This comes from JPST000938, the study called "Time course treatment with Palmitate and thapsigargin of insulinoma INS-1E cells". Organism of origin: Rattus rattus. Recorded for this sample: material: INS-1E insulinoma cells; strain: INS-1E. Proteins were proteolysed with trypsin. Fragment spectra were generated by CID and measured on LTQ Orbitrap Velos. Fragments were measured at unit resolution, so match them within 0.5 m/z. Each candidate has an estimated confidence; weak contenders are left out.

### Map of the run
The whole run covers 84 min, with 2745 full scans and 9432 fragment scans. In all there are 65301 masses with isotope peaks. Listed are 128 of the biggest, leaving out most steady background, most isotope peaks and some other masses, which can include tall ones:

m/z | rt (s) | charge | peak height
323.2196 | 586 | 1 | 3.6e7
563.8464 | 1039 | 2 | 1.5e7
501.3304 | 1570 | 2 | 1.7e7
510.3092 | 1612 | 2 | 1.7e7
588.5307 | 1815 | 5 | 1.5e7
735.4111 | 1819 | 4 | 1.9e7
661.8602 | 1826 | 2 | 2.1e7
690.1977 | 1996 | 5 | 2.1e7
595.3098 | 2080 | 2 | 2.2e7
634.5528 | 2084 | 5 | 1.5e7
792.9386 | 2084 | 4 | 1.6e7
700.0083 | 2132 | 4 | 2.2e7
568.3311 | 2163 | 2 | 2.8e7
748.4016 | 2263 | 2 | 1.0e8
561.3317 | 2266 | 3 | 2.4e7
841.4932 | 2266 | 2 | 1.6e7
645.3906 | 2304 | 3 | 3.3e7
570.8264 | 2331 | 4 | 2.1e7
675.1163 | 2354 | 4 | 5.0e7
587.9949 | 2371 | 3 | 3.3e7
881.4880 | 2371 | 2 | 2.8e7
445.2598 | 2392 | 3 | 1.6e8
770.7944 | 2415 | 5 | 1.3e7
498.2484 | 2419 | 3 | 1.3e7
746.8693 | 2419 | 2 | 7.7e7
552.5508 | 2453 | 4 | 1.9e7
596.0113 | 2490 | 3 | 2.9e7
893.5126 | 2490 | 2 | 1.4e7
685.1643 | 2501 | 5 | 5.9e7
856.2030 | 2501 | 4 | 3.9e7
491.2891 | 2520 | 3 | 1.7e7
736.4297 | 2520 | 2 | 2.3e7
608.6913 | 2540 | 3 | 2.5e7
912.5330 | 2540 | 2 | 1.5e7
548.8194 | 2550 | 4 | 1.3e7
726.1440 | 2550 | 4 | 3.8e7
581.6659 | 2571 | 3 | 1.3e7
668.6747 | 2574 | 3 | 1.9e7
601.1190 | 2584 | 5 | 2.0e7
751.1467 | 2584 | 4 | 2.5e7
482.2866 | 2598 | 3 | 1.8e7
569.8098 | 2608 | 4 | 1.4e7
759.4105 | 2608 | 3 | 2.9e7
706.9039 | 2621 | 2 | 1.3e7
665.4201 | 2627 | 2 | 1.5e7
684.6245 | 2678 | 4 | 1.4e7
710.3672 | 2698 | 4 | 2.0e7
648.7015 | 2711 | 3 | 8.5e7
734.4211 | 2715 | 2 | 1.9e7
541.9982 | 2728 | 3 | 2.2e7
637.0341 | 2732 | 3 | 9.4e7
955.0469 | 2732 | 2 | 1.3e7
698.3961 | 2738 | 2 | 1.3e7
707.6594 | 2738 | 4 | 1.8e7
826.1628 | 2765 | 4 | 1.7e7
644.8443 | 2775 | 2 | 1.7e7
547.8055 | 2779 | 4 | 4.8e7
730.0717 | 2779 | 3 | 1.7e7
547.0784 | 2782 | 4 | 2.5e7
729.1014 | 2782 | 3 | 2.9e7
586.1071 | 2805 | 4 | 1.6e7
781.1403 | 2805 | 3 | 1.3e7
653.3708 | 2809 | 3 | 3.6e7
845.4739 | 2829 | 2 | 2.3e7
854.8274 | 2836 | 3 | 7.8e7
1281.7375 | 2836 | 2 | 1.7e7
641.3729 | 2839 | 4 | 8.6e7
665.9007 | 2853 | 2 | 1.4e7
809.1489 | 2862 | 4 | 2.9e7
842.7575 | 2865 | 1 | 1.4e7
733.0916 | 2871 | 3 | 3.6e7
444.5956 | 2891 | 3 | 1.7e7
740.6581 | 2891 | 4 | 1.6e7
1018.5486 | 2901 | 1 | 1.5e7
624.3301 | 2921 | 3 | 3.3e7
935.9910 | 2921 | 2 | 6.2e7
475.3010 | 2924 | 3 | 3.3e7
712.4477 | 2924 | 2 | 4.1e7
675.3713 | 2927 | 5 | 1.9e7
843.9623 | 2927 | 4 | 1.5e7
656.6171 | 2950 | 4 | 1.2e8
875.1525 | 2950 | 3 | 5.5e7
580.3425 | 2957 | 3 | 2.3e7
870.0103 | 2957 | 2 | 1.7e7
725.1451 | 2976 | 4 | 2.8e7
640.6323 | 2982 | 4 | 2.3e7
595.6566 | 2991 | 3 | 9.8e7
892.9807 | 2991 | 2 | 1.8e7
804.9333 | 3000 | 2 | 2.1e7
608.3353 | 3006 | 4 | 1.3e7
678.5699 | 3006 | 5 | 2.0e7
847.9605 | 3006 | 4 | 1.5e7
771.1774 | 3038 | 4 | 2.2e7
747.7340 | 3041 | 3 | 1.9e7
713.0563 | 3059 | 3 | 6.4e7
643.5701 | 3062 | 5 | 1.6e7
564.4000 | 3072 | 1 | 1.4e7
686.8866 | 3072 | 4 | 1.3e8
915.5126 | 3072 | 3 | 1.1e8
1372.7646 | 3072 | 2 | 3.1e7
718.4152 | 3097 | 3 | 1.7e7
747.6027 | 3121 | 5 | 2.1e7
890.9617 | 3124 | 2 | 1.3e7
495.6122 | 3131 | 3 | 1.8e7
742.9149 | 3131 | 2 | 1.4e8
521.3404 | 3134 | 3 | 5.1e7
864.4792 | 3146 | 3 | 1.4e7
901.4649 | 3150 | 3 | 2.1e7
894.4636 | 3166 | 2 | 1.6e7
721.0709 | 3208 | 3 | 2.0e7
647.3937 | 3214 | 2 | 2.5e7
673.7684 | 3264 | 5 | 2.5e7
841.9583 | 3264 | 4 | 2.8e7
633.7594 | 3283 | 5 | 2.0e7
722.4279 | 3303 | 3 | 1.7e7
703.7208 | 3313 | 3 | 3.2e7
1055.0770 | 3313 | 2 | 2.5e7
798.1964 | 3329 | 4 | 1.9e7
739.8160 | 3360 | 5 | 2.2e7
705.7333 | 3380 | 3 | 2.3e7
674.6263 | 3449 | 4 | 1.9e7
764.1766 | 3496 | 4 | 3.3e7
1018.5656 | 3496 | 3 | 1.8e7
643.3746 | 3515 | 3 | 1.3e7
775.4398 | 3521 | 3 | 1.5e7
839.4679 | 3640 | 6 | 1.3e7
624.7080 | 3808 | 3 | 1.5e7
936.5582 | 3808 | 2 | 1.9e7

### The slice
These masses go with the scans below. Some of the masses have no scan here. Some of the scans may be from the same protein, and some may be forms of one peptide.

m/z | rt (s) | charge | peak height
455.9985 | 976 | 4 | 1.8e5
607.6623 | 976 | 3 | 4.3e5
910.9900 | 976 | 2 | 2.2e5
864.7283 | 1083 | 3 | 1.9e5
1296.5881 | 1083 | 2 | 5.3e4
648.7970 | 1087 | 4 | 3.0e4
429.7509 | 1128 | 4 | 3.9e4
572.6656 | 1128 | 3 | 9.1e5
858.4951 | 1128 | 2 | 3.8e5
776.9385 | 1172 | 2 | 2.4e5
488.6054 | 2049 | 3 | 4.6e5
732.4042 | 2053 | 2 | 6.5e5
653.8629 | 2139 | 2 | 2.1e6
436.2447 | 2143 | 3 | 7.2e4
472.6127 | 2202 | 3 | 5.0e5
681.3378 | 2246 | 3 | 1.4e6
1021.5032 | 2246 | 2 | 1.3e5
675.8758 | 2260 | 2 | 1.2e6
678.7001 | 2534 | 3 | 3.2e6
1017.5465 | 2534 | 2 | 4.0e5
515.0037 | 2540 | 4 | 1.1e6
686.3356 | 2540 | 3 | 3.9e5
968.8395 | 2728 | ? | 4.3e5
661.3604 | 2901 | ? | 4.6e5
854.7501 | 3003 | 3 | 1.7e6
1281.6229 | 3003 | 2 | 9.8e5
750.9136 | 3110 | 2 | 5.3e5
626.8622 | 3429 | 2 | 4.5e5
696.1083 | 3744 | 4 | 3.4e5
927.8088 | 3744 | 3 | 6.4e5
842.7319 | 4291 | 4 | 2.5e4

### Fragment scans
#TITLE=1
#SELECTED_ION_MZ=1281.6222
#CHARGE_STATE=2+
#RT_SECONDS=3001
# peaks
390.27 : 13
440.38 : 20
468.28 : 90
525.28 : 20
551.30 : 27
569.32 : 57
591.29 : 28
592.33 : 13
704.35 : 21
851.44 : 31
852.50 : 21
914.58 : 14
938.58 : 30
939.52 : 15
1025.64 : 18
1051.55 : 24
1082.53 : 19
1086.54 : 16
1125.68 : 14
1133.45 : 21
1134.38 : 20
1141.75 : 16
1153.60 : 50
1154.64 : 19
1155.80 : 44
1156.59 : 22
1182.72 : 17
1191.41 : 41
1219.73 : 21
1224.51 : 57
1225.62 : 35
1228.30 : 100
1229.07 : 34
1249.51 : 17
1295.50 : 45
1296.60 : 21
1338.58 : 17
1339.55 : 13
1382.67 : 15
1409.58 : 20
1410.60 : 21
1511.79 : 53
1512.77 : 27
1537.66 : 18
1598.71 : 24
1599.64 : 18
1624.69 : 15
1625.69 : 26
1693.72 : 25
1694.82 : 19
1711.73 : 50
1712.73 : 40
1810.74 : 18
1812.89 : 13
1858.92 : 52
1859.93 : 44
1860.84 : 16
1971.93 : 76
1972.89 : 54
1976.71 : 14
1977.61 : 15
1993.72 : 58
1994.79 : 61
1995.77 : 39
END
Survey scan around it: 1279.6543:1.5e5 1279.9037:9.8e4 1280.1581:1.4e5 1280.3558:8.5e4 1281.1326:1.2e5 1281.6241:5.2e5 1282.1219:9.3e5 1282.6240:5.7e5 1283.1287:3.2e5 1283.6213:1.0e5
Shortlist: {"[iTRAQ8plex]-YTPSGQSGAAASESLFISNHAY": 0.99}
From: Fructose-bisphosphate aldolase A (Aldoa, P05065, Rattus norvegicus)
Annotated peaks:
m/z 390.27: y3
m/z 591.29: y5
m/z 704.35: y6
m/z 851.44: y7
m/z 1051.55: y9
m/z 1338.58: y12
m/z 1409.58: y13
m/z 1537.66: y15
m/z 1624.69: y16
m/z 1993.72: y20
m/z 468.28: b1
m/z 569.32: b2
m/z 938.58: b6
m/z 1025.64: b7
m/z 1082.53: b8
m/z 1153.60: b9
m/z 1224.51: b10
m/z 1295.50: b11
m/z 1382.67: b12
m/z 1511.79: b13
m/z 1598.71: b14
m/z 1711.73: b15
m/z 1858.92: b16
m/z 1971.93: b17
m/z 1155.80: b20++
m/z 1191.41: b21++
m/z 1249.51: y11-H2O
m/z 551.30: b2-H2O
m/z 1693.72: b15-H2O
m/z 440.38: a1
m/z 1125.68: a9
m/z 592.33: y5 isotope
m/z 852.50: y7 isotope
m/z 939.52: b6 isotope
m/z 1154.64: b9 isotope
m/z 1225.62: b10 isotope
m/z 1296.60: b11 isotope
m/z 1339.55: y12 isotope
m/z 1410.60: y13 isotope
m/z 1512.77: b13 isotope
m/z 1599.64: b14 isotope
m/z 1712.73: b15 isotope
m/z 1859.93: b16 isotope
m/z 1972.89: b17 isotope
m/z 1994.79: y20 isotope

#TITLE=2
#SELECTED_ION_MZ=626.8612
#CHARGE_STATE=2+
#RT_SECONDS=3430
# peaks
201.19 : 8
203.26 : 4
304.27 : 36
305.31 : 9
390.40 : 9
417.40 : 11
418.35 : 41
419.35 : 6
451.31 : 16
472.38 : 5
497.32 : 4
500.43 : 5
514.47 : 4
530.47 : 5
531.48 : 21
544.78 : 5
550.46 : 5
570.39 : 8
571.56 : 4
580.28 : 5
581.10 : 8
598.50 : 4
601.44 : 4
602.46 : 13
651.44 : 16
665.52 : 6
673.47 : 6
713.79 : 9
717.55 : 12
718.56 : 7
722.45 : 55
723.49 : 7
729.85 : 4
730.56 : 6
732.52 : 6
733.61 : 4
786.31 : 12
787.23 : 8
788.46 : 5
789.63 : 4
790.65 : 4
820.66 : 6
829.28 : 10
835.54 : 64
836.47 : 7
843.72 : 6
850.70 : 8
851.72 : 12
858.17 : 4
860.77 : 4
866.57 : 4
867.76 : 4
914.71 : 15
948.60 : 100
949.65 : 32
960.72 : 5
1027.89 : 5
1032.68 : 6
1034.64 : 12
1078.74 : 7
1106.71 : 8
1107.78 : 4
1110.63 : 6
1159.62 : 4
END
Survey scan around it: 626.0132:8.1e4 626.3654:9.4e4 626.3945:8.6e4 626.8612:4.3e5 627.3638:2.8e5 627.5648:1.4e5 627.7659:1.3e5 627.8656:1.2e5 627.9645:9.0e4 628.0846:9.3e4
Shortlist: {"[iTRAQ8plex]-LLAAFEER": 0.99}
From: Chromobox 8 (Cbx8, A6HL67, Rattus norvegicus)
Annotated peaks:
m/z 304.27: y2
m/z 580.28: y4
m/z 651.44: y5
m/z 722.45: y6
m/z 835.54: y7
m/z 418.35: b1
m/z 531.48: b2
m/z 602.46: b3
m/z 673.47: b4
m/z 820.66: b5
m/z 1078.74: b7
m/z 514.47: b2-NH3
m/z 390.40: a1
m/z 419.35: b1 isotope
m/z 723.49: y6 isotope
m/z 836.47: y7 isotope

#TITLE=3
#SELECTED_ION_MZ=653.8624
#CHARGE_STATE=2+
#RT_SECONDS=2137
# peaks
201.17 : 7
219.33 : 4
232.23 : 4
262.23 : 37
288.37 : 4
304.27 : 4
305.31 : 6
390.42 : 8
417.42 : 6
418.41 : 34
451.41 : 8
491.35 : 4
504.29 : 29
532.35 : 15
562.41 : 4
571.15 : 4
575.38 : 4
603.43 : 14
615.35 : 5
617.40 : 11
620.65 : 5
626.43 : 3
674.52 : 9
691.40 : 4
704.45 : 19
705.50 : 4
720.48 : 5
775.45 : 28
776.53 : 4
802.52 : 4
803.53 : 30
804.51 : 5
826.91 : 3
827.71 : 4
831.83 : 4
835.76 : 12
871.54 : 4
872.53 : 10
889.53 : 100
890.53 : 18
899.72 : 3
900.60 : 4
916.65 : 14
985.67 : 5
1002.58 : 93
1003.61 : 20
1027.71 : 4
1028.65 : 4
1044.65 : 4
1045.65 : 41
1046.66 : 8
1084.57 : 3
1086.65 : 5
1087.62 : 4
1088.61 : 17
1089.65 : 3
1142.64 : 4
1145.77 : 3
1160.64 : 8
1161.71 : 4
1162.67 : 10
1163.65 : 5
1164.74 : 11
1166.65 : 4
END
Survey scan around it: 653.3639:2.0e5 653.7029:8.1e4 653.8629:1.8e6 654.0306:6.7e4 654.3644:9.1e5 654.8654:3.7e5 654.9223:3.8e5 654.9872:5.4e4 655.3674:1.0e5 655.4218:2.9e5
Shortlist: {"[iTRAQ8plex]-INAAEIESR": 0.99}
From: Tyrosine-protein phosphatase non-receptor type 11 (Ptpn11, P41499, Rattus norvegicus)
Annotated peaks:
m/z 262.23: y2
m/z 504.29: y4
m/z 704.45: y6
m/z 775.45: y7
m/z 889.53: y8
m/z 418.41: b1
m/z 532.35: b2
m/z 603.43: b3
m/z 674.52: b4
m/z 803.53: b5
m/z 916.65: b6
m/z 1045.65: b7
m/z 615.35: y5-H2O
m/z 871.54: y8-H2O
m/z 872.53: y8-NH3
m/z 1027.71: b7-H2O
m/z 1028.65: b7-NH3
m/z 390.42: a1
m/z 575.38: a3
m/z 705.50: y6 isotope
m/z 776.53: y7 isotope
m/z 804.51: b5 isotope
m/z 890.53: y8 isotope
m/z 1046.66: b7 isotope

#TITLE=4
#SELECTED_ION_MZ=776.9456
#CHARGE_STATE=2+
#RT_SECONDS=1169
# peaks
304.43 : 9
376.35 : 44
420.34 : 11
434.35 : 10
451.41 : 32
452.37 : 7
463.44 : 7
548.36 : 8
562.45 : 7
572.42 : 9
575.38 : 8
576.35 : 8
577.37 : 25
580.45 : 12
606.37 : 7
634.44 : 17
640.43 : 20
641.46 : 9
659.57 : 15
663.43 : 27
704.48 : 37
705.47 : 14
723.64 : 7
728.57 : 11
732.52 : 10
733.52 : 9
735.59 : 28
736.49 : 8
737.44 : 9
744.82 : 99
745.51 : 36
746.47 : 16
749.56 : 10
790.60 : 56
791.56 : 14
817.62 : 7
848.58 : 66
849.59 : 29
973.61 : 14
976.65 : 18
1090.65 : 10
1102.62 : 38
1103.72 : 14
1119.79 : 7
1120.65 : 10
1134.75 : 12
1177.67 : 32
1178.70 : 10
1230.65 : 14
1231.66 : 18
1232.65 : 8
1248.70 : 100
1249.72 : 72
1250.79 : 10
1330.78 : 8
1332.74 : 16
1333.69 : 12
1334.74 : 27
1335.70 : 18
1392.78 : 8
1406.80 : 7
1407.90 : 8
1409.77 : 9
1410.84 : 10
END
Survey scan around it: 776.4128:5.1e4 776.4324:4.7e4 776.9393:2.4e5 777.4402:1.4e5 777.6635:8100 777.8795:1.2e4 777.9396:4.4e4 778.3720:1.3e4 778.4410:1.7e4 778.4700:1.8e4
Shortlist: {"[iTRAQ8plex]-ASNGEPLEK[iTRAQ8plex]": 0.99}
From: Migration and invasion enhancer 1 (Mien1, D3ZSU7, Rattus norvegicus)
Annotated peaks:
m/z 451.41: y1
m/z 580.45: y2
m/z 790.60: y4
m/z 976.65: y6
m/z 1090.65: y7
m/z 1177.67: y8
m/z 376.35: b1
m/z 463.44: b2
m/z 577.37: b3
m/z 634.44: b4
m/z 973.61: b7
m/z 1102.62: b8
m/z 434.35: y1-NH3
m/z 562.45: y2-H2O
m/z 745.51: b5-H2O
m/z 606.37: a4
m/z 452.37: y1 isotope
m/z 791.56: y4 isotope
m/z 1103.72: b8 isotope
m/z 1178.70: y8 isotope

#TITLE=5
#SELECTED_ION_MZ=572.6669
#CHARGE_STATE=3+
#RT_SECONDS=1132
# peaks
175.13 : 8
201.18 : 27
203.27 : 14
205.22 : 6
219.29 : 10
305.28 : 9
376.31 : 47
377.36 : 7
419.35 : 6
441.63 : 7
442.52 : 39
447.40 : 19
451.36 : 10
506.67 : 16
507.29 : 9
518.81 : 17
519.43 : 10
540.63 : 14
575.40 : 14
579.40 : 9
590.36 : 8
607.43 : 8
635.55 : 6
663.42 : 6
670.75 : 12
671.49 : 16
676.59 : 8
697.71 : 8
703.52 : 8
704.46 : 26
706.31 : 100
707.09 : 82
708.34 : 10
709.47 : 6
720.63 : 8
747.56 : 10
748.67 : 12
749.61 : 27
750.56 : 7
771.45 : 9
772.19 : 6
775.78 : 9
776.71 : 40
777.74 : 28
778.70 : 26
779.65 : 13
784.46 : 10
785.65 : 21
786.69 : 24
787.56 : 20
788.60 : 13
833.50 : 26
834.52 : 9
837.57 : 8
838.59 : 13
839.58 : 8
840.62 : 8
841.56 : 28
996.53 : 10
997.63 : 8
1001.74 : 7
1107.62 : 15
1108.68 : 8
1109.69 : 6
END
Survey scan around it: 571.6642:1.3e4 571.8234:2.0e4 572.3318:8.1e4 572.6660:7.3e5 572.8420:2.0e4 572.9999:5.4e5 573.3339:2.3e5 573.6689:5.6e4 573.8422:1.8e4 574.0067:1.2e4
Shortlist: {"[iTRAQ8plex]-AAQEEYIK[iTRAQ8plex]R": 0.99}
From: Fructose-bisphosphate aldolase A (Aldoa, P05065, Rattus norvegicus)
Annotated peaks:
m/z 175.13: y1
m/z 607.43: y2
m/z 720.63: y3
m/z 442.52: y4++
m/z 635.55: y7++
m/z 376.31: b1
m/z 447.40: b2
m/z 575.40: b3
m/z 704.46: b4
m/z 833.50: b5
m/z 996.53: b6
m/z 771.45: b8++
m/z 590.36: y2-NH3
m/z 703.52: y3-NH3
m/z 419.35: a2
m/z 377.36: b1 isotope
m/z 834.52: b5 isotope
m/z 997.63: b6 isotope

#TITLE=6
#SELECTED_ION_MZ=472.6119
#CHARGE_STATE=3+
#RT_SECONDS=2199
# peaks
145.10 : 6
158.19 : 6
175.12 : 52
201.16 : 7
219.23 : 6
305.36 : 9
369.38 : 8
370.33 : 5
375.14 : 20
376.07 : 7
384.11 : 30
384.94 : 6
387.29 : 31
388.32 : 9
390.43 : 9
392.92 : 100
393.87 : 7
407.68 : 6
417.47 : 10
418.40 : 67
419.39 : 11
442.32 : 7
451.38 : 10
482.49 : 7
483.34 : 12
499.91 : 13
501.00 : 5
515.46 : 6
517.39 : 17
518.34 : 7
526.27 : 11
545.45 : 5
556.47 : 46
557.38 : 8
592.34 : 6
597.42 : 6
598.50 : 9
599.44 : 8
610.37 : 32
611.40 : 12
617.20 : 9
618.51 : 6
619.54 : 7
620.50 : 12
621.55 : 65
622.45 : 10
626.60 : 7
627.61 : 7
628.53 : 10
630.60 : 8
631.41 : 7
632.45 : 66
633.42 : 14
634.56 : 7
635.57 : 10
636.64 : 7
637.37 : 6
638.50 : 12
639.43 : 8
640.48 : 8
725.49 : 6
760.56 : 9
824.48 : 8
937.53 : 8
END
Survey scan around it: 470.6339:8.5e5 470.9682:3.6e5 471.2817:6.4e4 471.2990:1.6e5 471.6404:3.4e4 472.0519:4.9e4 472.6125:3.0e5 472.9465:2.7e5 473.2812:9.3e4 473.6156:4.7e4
Shortlist: {"[iTRAQ8plex]-IVDQIRPDR": 0.95}
From: RNA helicase (Ddx17, A6HSS3, Rattus norvegicus)
Annotated peaks:
m/z 175.12: y1
m/z 387.29: y3
m/z 392.92: y6++
m/z 499.91: y8++
m/z 418.40: b1
m/z 517.39: b2
m/z 632.45: b3
m/z 760.56: b4
m/z 515.46: b6++
m/z 621.55: b8++
m/z 158.19: y1-NH3
m/z 390.43: a1
m/z 388.32: y3 isotope
m/z 419.39: b1 isotope
m/z 518.34: b2 isotope
m/z 633.42: b3 isotope

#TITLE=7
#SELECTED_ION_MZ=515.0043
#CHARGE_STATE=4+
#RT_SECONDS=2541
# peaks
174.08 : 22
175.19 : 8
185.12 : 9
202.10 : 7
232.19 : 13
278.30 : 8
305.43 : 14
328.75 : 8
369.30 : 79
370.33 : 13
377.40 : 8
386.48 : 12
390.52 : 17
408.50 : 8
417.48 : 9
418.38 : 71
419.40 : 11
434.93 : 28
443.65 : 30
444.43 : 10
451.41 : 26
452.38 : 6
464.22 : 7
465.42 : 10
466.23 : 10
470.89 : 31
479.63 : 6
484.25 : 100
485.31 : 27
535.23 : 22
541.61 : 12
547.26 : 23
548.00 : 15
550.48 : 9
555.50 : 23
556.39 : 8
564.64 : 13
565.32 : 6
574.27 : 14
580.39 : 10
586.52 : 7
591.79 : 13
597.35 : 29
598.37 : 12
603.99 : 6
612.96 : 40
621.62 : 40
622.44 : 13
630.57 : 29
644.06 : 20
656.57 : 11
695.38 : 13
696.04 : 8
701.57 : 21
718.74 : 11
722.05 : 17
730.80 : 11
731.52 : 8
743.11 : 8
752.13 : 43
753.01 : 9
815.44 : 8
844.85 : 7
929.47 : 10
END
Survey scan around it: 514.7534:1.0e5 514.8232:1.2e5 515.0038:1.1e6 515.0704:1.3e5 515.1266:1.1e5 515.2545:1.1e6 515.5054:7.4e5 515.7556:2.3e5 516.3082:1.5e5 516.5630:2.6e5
Shortlist: {"[iTRAQ8plex]-LHTDDELNW[Dioxidation]LDHGR": 0.90}
From: Talin 1 (Tln1, G3V852, Rattus norvegicus)
Annotated peaks:
m/z 175.19: y1
m/z 232.19: y2
m/z 369.30: y3
m/z 185.12: y3++
m/z 484.25: y4
m/z 597.35: y5
m/z 815.44: y6
m/z 408.50: y6++
m/z 929.47: y7
m/z 465.42: y7++
m/z 586.52: y9++
m/z 644.06: y10++
m/z 701.57: y11++
m/z 752.13: y12++
m/z 418.38: b1
m/z 555.50: b2
m/z 278.30: b2++
m/z 656.57: b3
m/z 328.75: b3++
m/z 386.48: b4++
m/z 443.65: b5++
m/z 621.62: b8++
m/z 844.85: b11++
m/z 580.39: y5-NH3
m/z 743.11: y12-H2O++
m/z 612.96: b8-H2O++
m/z 722.05: b9-H2O++
m/z 370.33: y3 isotope
m/z 419.40: b1 isotope
m/z 485.31: y4 isotope
m/z 556.39: b2 isotope
m/z 598.37: y5 isotope

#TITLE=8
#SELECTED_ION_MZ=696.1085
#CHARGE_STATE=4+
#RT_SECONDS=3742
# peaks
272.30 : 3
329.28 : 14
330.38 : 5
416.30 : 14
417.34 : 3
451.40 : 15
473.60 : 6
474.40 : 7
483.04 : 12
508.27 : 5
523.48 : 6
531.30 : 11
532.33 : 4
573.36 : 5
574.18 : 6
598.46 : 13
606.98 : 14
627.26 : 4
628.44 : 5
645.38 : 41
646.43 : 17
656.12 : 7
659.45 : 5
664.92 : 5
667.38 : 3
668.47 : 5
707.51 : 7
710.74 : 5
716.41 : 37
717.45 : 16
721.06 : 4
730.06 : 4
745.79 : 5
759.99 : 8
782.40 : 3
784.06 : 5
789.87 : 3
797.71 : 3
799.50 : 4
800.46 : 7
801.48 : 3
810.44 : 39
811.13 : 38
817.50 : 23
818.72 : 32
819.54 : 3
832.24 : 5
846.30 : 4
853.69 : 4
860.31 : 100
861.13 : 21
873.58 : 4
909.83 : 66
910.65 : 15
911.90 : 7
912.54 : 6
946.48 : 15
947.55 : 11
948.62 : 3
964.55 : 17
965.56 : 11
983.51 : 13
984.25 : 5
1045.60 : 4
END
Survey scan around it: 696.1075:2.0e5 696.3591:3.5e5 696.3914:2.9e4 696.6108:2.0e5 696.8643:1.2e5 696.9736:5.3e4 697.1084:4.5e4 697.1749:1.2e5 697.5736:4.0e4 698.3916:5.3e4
Shortlist: {"[iTRAQ8plex]-SLGISPFHEFAEVVFTANDSGPR": 0.99}
From: Transthyretin (TTR, O46375, Bos taurus), a common contaminant
Annotated peaks:
m/z 272.30: y2
m/z 329.28: y3
m/z 416.30: y4
m/z 531.30: y5
m/z 645.38: y6
m/z 716.41: y7
m/z 817.50: y8
m/z 964.55: y9
m/z 483.04: y9++
m/z 759.99: y21+++
m/z 810.44: b12++
m/z 860.31: b13++
m/z 909.83: b14++
m/z 983.51: b15++
m/z 799.50: y8-H2O
m/z 800.46: y8-NH3
m/z 946.48: y9-H2O
m/z 417.34: y4 isotope
m/z 717.45: y7 isotope
m/z 947.55: y9-H2O isotope
m/z 965.56: y9 isotope

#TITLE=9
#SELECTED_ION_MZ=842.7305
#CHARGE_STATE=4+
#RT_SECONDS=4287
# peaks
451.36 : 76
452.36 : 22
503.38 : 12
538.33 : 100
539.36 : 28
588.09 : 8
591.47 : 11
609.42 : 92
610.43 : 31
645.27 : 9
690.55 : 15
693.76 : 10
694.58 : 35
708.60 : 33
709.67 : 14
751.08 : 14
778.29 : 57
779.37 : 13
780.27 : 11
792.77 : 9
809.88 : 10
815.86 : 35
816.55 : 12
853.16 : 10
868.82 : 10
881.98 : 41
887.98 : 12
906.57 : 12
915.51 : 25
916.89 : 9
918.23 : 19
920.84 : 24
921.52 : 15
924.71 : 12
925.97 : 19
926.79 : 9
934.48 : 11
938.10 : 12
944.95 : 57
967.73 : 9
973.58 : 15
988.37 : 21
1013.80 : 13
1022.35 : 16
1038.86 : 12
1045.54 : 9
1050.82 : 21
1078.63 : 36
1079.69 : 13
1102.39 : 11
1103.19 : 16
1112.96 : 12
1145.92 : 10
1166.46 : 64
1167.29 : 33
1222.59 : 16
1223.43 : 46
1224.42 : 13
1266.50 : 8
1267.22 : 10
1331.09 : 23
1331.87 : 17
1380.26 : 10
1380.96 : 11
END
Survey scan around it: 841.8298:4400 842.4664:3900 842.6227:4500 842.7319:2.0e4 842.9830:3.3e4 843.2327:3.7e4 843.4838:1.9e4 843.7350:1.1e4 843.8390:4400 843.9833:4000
Shortlist: {"[iTRAQ8plex]-VVPSDLYPLVLGFLRDNQLSEVASK[iTRAQ8plex]": 0.99}
From: Nucleolar and coiled-body phosphoprotein 1 (Nolc1, P41777, Rattus norvegicus)
Annotated peaks:
m/z 451.36: y1
m/z 538.33: y2
m/z 609.42: y3
m/z 708.60: y4
m/z 934.48: y14++
m/z 1145.92: y18++
m/z 503.38: b2
m/z 915.51: b6
m/z 1078.63: b7
m/z 853.16: b13++
m/z 1102.39: b17++
m/z 1166.46: b18++
m/z 1266.50: b20++
m/z 1331.09: b21++
m/z 1380.26: b22++
m/z 452.36: y1 isotope
m/z 539.36: y2 isotope
m/z 610.43: y3 isotope
m/z 709.67: y4 isotope
m/z 1079.69: b7 isotope

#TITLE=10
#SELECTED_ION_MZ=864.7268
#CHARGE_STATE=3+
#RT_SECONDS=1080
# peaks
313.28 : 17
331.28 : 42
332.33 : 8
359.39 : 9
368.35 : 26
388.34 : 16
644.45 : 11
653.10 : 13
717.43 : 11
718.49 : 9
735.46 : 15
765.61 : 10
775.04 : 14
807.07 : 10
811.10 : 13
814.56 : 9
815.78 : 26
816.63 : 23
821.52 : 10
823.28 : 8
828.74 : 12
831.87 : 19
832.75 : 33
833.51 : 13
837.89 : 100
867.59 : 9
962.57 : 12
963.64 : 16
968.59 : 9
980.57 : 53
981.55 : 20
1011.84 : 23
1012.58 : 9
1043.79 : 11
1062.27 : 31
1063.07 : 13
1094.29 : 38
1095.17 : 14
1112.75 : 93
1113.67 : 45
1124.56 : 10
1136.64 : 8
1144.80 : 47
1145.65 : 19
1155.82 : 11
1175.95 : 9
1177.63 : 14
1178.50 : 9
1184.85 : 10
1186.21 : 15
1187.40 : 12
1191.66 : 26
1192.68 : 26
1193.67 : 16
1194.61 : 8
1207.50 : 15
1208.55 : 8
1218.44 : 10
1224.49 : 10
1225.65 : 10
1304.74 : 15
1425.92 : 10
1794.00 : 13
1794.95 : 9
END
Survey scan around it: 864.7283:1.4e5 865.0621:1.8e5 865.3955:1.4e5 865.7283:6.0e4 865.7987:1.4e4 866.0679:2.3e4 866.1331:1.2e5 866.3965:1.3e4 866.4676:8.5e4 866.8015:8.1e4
Shortlist: {"[iTRAQ8plex]-TTSSANNPNLM[Oxidation]YQDEC[Carbamidomethyl]DRR": 0.90}
From: RNA helicase (Ddx17, A6HSS3, Rattus norvegicus)
Annotated peaks:
m/z 331.28: y2
m/z 735.46: y5
m/z 368.35: y5++
m/z 807.07: y12++
m/z 1043.79: y17++
m/z 1094.29: y18++
m/z 980.57: b7
m/z 1191.66: b9
m/z 1304.74: b10
m/z 653.10: b10++
m/z 313.28: y2-H2O
m/z 1124.56: y8-NH3
m/z 962.57: b7-H2O
m/z 717.43: b11-H2O++ or y5-H2O
m/z 981.55: b7 isotope

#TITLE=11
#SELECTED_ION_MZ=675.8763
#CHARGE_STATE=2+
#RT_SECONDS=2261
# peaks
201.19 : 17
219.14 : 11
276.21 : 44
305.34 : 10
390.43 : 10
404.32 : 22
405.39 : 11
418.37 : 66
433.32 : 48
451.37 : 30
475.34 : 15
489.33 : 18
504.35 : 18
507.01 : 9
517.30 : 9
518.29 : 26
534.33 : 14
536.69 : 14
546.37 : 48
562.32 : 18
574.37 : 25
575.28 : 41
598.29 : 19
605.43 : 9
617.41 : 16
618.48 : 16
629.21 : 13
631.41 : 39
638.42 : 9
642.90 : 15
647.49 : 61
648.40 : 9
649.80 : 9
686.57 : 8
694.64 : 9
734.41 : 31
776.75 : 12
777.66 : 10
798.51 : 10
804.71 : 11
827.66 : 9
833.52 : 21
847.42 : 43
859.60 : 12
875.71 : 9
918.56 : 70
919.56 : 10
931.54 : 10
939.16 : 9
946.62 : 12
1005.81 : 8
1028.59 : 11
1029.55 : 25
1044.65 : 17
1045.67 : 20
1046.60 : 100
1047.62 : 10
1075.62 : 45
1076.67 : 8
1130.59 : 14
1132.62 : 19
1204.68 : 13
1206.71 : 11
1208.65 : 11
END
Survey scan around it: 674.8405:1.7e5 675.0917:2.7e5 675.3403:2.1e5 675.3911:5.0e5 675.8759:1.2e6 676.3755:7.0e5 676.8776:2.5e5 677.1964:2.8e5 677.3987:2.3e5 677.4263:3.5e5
Shortlist: {"[iTRAQ8plex]-QALSEIETR": 0.99}
From: Syntaxin-1A (Stx1a, P32851, Rattus norvegicus)
Annotated peaks:
m/z 276.21: y2
m/z 518.29: y4
m/z 647.49: y5
m/z 734.41: y6
m/z 847.42: y7
m/z 918.56: y8
m/z 433.32: b1
m/z 504.35: b2
m/z 617.41: b3
m/z 833.52: b5
m/z 946.62: b6
m/z 1075.62: b7
m/z 648.40: y5 isotope
m/z 919.56: y8 isotope
m/z 1076.67: b7 isotope

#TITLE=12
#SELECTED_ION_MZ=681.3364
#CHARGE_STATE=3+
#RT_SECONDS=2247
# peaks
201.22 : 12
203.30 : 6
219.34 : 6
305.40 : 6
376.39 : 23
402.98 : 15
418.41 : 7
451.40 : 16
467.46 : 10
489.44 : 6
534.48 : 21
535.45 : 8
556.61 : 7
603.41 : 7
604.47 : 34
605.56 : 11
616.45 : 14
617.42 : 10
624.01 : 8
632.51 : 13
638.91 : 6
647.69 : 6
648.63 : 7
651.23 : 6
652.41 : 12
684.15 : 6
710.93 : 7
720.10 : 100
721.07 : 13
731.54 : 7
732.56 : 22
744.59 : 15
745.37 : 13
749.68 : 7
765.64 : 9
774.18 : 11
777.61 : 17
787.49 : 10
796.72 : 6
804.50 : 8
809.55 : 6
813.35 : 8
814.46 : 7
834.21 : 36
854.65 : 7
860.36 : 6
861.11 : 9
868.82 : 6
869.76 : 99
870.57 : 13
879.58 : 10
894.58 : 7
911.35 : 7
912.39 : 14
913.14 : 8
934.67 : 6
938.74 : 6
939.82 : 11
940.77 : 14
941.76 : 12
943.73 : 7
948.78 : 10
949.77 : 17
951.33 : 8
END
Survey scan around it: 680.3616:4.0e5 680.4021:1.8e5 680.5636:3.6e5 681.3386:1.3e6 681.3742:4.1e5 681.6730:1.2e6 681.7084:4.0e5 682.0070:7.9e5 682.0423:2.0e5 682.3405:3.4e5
Shortlist: {"[iTRAQ8plex]-ALDGAFTEENRAQC[Carbamidomethyl]R": 0.99}
From: Talin 1 (Tln1, G3V852, Rattus norvegicus)
Annotated peaks:
m/z 534.48: y4
m/z 804.50: y6
m/z 402.98: y6++
m/z 467.46: y7++
m/z 720.10: y12++
m/z 777.61: y13++
m/z 834.21: y14++
m/z 376.39: b1
m/z 489.44: b2
m/z 604.47: b3
m/z 732.56: b5
m/z 879.58: b6
m/z 854.65: b13++
m/z 934.67: b14++
m/z 787.49: y6-NH3
m/z 535.45: y4 isotope
m/z 605.56: b3 isotope

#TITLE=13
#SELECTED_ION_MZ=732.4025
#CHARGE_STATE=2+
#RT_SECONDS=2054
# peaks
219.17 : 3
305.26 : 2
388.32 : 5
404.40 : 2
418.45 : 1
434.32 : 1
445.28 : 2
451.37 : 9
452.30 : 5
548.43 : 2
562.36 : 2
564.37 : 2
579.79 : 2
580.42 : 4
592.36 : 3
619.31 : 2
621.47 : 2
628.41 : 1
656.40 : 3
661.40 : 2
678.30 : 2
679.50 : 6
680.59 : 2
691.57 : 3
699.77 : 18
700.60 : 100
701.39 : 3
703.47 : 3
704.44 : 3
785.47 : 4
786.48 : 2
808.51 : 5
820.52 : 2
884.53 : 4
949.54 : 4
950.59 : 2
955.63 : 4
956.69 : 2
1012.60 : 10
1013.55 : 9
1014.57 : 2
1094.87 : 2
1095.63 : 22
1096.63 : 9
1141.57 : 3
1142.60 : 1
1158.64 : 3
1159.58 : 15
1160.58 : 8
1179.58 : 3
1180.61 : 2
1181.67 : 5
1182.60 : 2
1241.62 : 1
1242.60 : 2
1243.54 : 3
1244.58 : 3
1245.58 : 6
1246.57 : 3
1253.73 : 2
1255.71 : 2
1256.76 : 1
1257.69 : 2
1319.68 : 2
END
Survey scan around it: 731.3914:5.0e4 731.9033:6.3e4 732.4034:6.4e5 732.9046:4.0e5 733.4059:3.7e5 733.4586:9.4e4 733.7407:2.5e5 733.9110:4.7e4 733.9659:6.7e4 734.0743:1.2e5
Shortlist: {"[iTRAQ8plex]-M[Oxidation]GFEVEK[iTRAQ8plex]": 0.99}
From: Ataxin-10 (Atxn10, Q9ER24, Rattus norvegicus)
Annotated peaks:
m/z 451.37: y1
m/z 580.42: y2
m/z 679.50: y3
m/z 808.51: y4
m/z 955.63: y5
m/z 1012.60: y6
m/z 452.30: b1
m/z 656.40: b3
m/z 785.47: b4
m/z 884.53: b5
m/z 1013.55: b6
m/z 628.41: a3
m/z 680.59: y3 isotope
m/z 786.48: b4 isotope
m/z 956.69: y5 isotope
m/z 1014.57: b6 isotope

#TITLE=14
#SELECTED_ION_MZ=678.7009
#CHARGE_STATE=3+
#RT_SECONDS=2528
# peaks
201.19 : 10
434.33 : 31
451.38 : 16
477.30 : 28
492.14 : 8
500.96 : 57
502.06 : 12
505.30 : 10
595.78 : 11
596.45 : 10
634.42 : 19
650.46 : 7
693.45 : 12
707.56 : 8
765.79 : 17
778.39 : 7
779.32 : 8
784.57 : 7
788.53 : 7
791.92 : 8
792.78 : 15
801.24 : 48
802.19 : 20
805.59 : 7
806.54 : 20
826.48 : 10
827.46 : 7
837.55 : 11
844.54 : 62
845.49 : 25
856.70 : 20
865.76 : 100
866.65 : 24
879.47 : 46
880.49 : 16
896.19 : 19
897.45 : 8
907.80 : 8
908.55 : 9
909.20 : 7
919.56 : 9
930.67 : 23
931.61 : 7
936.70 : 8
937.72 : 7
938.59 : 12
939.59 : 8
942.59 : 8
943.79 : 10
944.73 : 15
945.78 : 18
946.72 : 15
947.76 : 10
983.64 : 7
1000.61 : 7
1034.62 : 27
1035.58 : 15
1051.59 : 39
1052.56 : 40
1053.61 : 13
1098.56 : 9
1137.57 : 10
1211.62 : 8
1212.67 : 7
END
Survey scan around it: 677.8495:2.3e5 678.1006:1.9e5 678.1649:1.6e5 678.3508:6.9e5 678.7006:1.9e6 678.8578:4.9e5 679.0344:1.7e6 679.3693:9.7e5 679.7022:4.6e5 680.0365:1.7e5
Shortlist: {"[iTRAQ8plex]-EASTLIDRPAPQFER": 0.99}
From: Erythrocyte membrane protein band 4.1-like 2 (Epb41l2, A0A0G2K162, Rattus norvegicus)
Annotated peaks:
m/z 451.38: y3
m/z 844.54: y7
m/z 1000.61: y8
m/z 500.96: y8++
m/z 765.79: y13++
m/z 801.24: y14++
m/z 434.33: b1
m/z 505.30: b2
m/z 693.45: b4
m/z 806.54: b5
m/z 919.56: b6
m/z 1034.62: b7
m/z 595.78: b8++
m/z 792.78: b12++
m/z 865.76: b13++
m/z 930.67: b14++
m/z 826.48: y7-H2O
m/z 983.64: y8-NH3
m/z 1098.56: y9-NH3
m/z 788.53: b5-H2O
m/z 477.30: a2
m/z 845.49: y7 isotope
m/z 1035.58: b7 isotope

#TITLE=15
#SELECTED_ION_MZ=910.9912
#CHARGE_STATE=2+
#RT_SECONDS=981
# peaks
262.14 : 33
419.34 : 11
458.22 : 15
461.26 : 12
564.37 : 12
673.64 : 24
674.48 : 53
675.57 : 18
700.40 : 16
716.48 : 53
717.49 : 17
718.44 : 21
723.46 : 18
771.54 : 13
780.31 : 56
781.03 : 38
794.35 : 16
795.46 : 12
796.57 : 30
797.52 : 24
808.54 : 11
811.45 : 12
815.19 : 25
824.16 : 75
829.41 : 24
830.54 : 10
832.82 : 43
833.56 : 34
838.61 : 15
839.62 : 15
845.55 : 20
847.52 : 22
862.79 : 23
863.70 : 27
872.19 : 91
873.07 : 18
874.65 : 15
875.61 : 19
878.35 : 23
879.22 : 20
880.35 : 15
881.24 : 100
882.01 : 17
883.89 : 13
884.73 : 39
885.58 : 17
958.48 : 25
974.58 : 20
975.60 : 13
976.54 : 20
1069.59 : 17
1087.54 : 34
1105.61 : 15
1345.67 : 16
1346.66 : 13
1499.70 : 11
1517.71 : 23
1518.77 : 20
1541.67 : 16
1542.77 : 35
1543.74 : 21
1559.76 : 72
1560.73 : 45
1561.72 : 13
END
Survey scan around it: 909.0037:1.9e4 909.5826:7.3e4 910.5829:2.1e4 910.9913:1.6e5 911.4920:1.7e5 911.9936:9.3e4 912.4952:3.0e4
Shortlist: {"[iTRAQ8plex]-RVREEEIEVDSR": 0.99}
From: Nucleolar and coiled-body phosphoprotein 1 (Nolc1, P41777, Rattus norvegicus)
Annotated peaks:
m/z 262.14: y2
m/z 718.44: y6
m/z 847.52: y7
m/z 976.54: y8
m/z 1105.61: y9
m/z 461.26: b1
m/z 716.48: b3
m/z 845.55: b4
m/z 974.58: b5
m/z 1345.67: b8
m/z 1559.76: b10
m/z 824.16: b11++
m/z 458.22: y4-H2O
m/z 700.40: y6-H2O
m/z 829.41: y7-H2O
m/z 958.48: y8-H2O
m/z 1541.67: b10-H2O
m/z 1542.77: b10-NH3
m/z 717.49: b3 isotope
m/z 830.54: y7-H2O isotope
m/z 975.60: b5 isotope
m/z 1346.66: b8 isotope
m/z 1543.74: b10-NH3 isotope
m/z 1560.73: b10 isotope

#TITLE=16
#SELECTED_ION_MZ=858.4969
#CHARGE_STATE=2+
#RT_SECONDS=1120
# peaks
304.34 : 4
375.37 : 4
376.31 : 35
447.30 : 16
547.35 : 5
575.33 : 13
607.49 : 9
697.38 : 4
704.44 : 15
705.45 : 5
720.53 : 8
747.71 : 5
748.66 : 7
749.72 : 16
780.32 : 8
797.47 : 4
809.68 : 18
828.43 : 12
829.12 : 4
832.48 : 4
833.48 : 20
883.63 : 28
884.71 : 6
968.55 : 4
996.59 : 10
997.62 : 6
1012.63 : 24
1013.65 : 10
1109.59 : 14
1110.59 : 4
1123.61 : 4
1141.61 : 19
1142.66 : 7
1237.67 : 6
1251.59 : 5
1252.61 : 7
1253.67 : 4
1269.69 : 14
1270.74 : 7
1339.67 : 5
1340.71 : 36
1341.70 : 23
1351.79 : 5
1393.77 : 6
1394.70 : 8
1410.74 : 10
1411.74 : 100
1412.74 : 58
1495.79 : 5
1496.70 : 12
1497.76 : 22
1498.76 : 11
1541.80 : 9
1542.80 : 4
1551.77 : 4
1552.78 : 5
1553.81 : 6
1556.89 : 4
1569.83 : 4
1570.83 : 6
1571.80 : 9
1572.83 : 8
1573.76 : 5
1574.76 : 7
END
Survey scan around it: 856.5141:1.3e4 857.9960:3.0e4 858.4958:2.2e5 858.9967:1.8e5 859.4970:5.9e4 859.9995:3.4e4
The same neutral mass as scan 5, in a different charge state and at about the same time. Shared peaks include scan 5's b1, b2, b3, b4, b5, b6, y2 and y3.
Shortlist: {"[iTRAQ8plex]-AAQEEYIK[iTRAQ8plex]R": 0.99}
From: Fructose-bisphosphate aldolase A (Aldoa, P05065, Rattus norvegicus)
Annotated peaks:
m/z 607.49: y2
m/z 720.53: y3
m/z 883.63: y4
m/z 1012.63: y5
m/z 1141.61: y6
m/z 1269.69: y7
m/z 1340.71: y8
m/z 376.31: b1
m/z 447.30: b2
m/z 575.33: b3
m/z 704.44: b4
m/z 833.48: b5
m/z 996.59: b6
m/z 1109.59: b7
m/z 1541.80: b8
m/z 1123.61: y6-H2O
m/z 1252.61: y7-NH3
m/z 547.35: a3
m/z 968.55: a6
m/z 705.45: b4 isotope
m/z 884.71: y4 isotope
m/z 997.62: b6 isotope
m/z 1013.65: y5 isotope
m/z 1110.59: b7 isotope
m/z 1142.66: y6 isotope
m/z 1253.67: y7-NH3 isotope
m/z 1270.74: y7 isotope
m/z 1341.70: y8 isotope
m/z 1542.80: b8 isotope

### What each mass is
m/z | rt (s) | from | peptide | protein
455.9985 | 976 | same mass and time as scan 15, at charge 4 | [iTRAQ8plex]-RVREEEIEVDSR | Nolc1
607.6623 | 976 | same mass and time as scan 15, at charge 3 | [iTRAQ8plex]-RVREEEIEVDSR | Nolc1
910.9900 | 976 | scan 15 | [iTRAQ8plex]-RVREEEIEVDSR | Nolc1
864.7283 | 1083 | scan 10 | [iTRAQ8plex]-TTSSANNPNLM[Oxidation]YQDEC[Carbamidomethyl]DRR | Ddx17
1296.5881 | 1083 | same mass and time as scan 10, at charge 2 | [iTRAQ8plex]-TTSSANNPNLM[Oxidation]YQDEC[Carbamidomethyl]DRR | Ddx17
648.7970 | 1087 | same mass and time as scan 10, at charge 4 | [iTRAQ8plex]-TTSSANNPNLM[Oxidation]YQDEC[Carbamidomethyl]DRR | Ddx17
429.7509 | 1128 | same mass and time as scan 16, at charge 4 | [iTRAQ8plex]-AAQEEYIK[iTRAQ8plex]R | Aldoa
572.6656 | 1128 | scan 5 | [iTRAQ8plex]-AAQEEYIK[iTRAQ8plex]R | Aldoa
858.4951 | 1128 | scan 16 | [iTRAQ8plex]-AAQEEYIK[iTRAQ8plex]R | Aldoa
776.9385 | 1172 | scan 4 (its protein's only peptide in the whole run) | [iTRAQ8plex]-ASNGEPLEK[iTRAQ8plex] | Mien1 (rests on one peptide)
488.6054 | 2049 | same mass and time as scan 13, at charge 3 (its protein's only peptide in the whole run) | [iTRAQ8plex]-M[Oxidation]GFEVEK[iTRAQ8plex] | Atxn10 (rests on one peptide)
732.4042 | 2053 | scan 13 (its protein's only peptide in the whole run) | [iTRAQ8plex]-M[Oxidation]GFEVEK[iTRAQ8plex] | Atxn10 (rests on one peptide)
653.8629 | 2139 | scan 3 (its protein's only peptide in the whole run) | [iTRAQ8plex]-INAAEIESR | Ptpn11 (rests on one peptide)
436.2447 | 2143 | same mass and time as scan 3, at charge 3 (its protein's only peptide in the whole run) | [iTRAQ8plex]-INAAEIESR | Ptpn11 (rests on one peptide)
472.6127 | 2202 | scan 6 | [iTRAQ8plex]-IVDQIRPDR | Ddx17
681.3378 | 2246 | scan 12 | [iTRAQ8plex]-ALDGAFTEENRAQC[Carbamidomethyl]R | Tln1
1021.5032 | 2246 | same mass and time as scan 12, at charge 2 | [iTRAQ8plex]-ALDGAFTEENRAQC[Carbamidomethyl]R | Tln1
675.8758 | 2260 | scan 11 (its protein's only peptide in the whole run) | [iTRAQ8plex]-QALSEIETR | Stx1a (rests on one peptide)
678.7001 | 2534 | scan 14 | [iTRAQ8plex]-EASTLIDRPAPQFER | Epb41l2
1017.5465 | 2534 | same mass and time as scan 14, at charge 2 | [iTRAQ8plex]-EASTLIDRPAPQFER | Epb41l2
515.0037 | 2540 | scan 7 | [iTRAQ8plex]-LHTDDELNW[Dioxidation]LDHGR | Tln1
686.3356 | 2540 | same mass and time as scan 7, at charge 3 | [iTRAQ8plex]-LHTDDELNW[Dioxidation]LDHGR | Tln1
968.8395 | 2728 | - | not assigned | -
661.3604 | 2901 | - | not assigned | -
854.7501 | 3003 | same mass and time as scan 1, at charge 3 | [iTRAQ8plex]-YTPSGQSGAAASESLFISNHAY | Aldoa
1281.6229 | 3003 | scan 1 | [iTRAQ8plex]-YTPSGQSGAAASESLFISNHAY | Aldoa
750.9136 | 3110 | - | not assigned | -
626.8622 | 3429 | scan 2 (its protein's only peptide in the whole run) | [iTRAQ8plex]-LLAAFEER | Cbx8 (rests on one peptide)
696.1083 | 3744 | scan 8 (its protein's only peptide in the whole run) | [iTRAQ8plex]-SLGISPFHEFAEVVFTANDSGPR | TTR of Bos taurus, a contaminant (rests on one peptide)
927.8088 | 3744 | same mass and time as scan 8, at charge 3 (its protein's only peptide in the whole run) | [iTRAQ8plex]-SLGISPFHEFAEVVFTANDSGPR | TTR of Bos taurus, a contaminant (rests on one peptide)
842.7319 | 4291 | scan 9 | [iTRAQ8plex]-VVPSDLYPLVLGFLRDNQLSEVASK[iTRAQ8plex] | Nolc1

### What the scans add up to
- Scans 1, 5 and 16: 2 peptides of Fructose-bisphosphate aldolase A (Aldoa, P05065, Rattus norvegicus). These scans cover residues 323-331 and 343-364 of its 364 residues.
- Scans 6 and 10: 2 peptides of RNA helicase (Ddx17, A6HSS3, Rattus norvegicus). These scans cover residues 263-271 and 492-510 of its 652 residues.
- Scans 7 and 12: 2 peptides of Talin 1 (Tln1, G3V852, Rattus norvegicus). These scans cover residues 165-178 and 1594-1608 of its 2590 residues.
- Scans 9 and 15: 2 peptides of Nucleolar and coiled-body phosphoprotein 1 (Nolc1, P41777, Rattus norvegicus). These scans cover residues 9-33 and 632-643 of its 704 residues.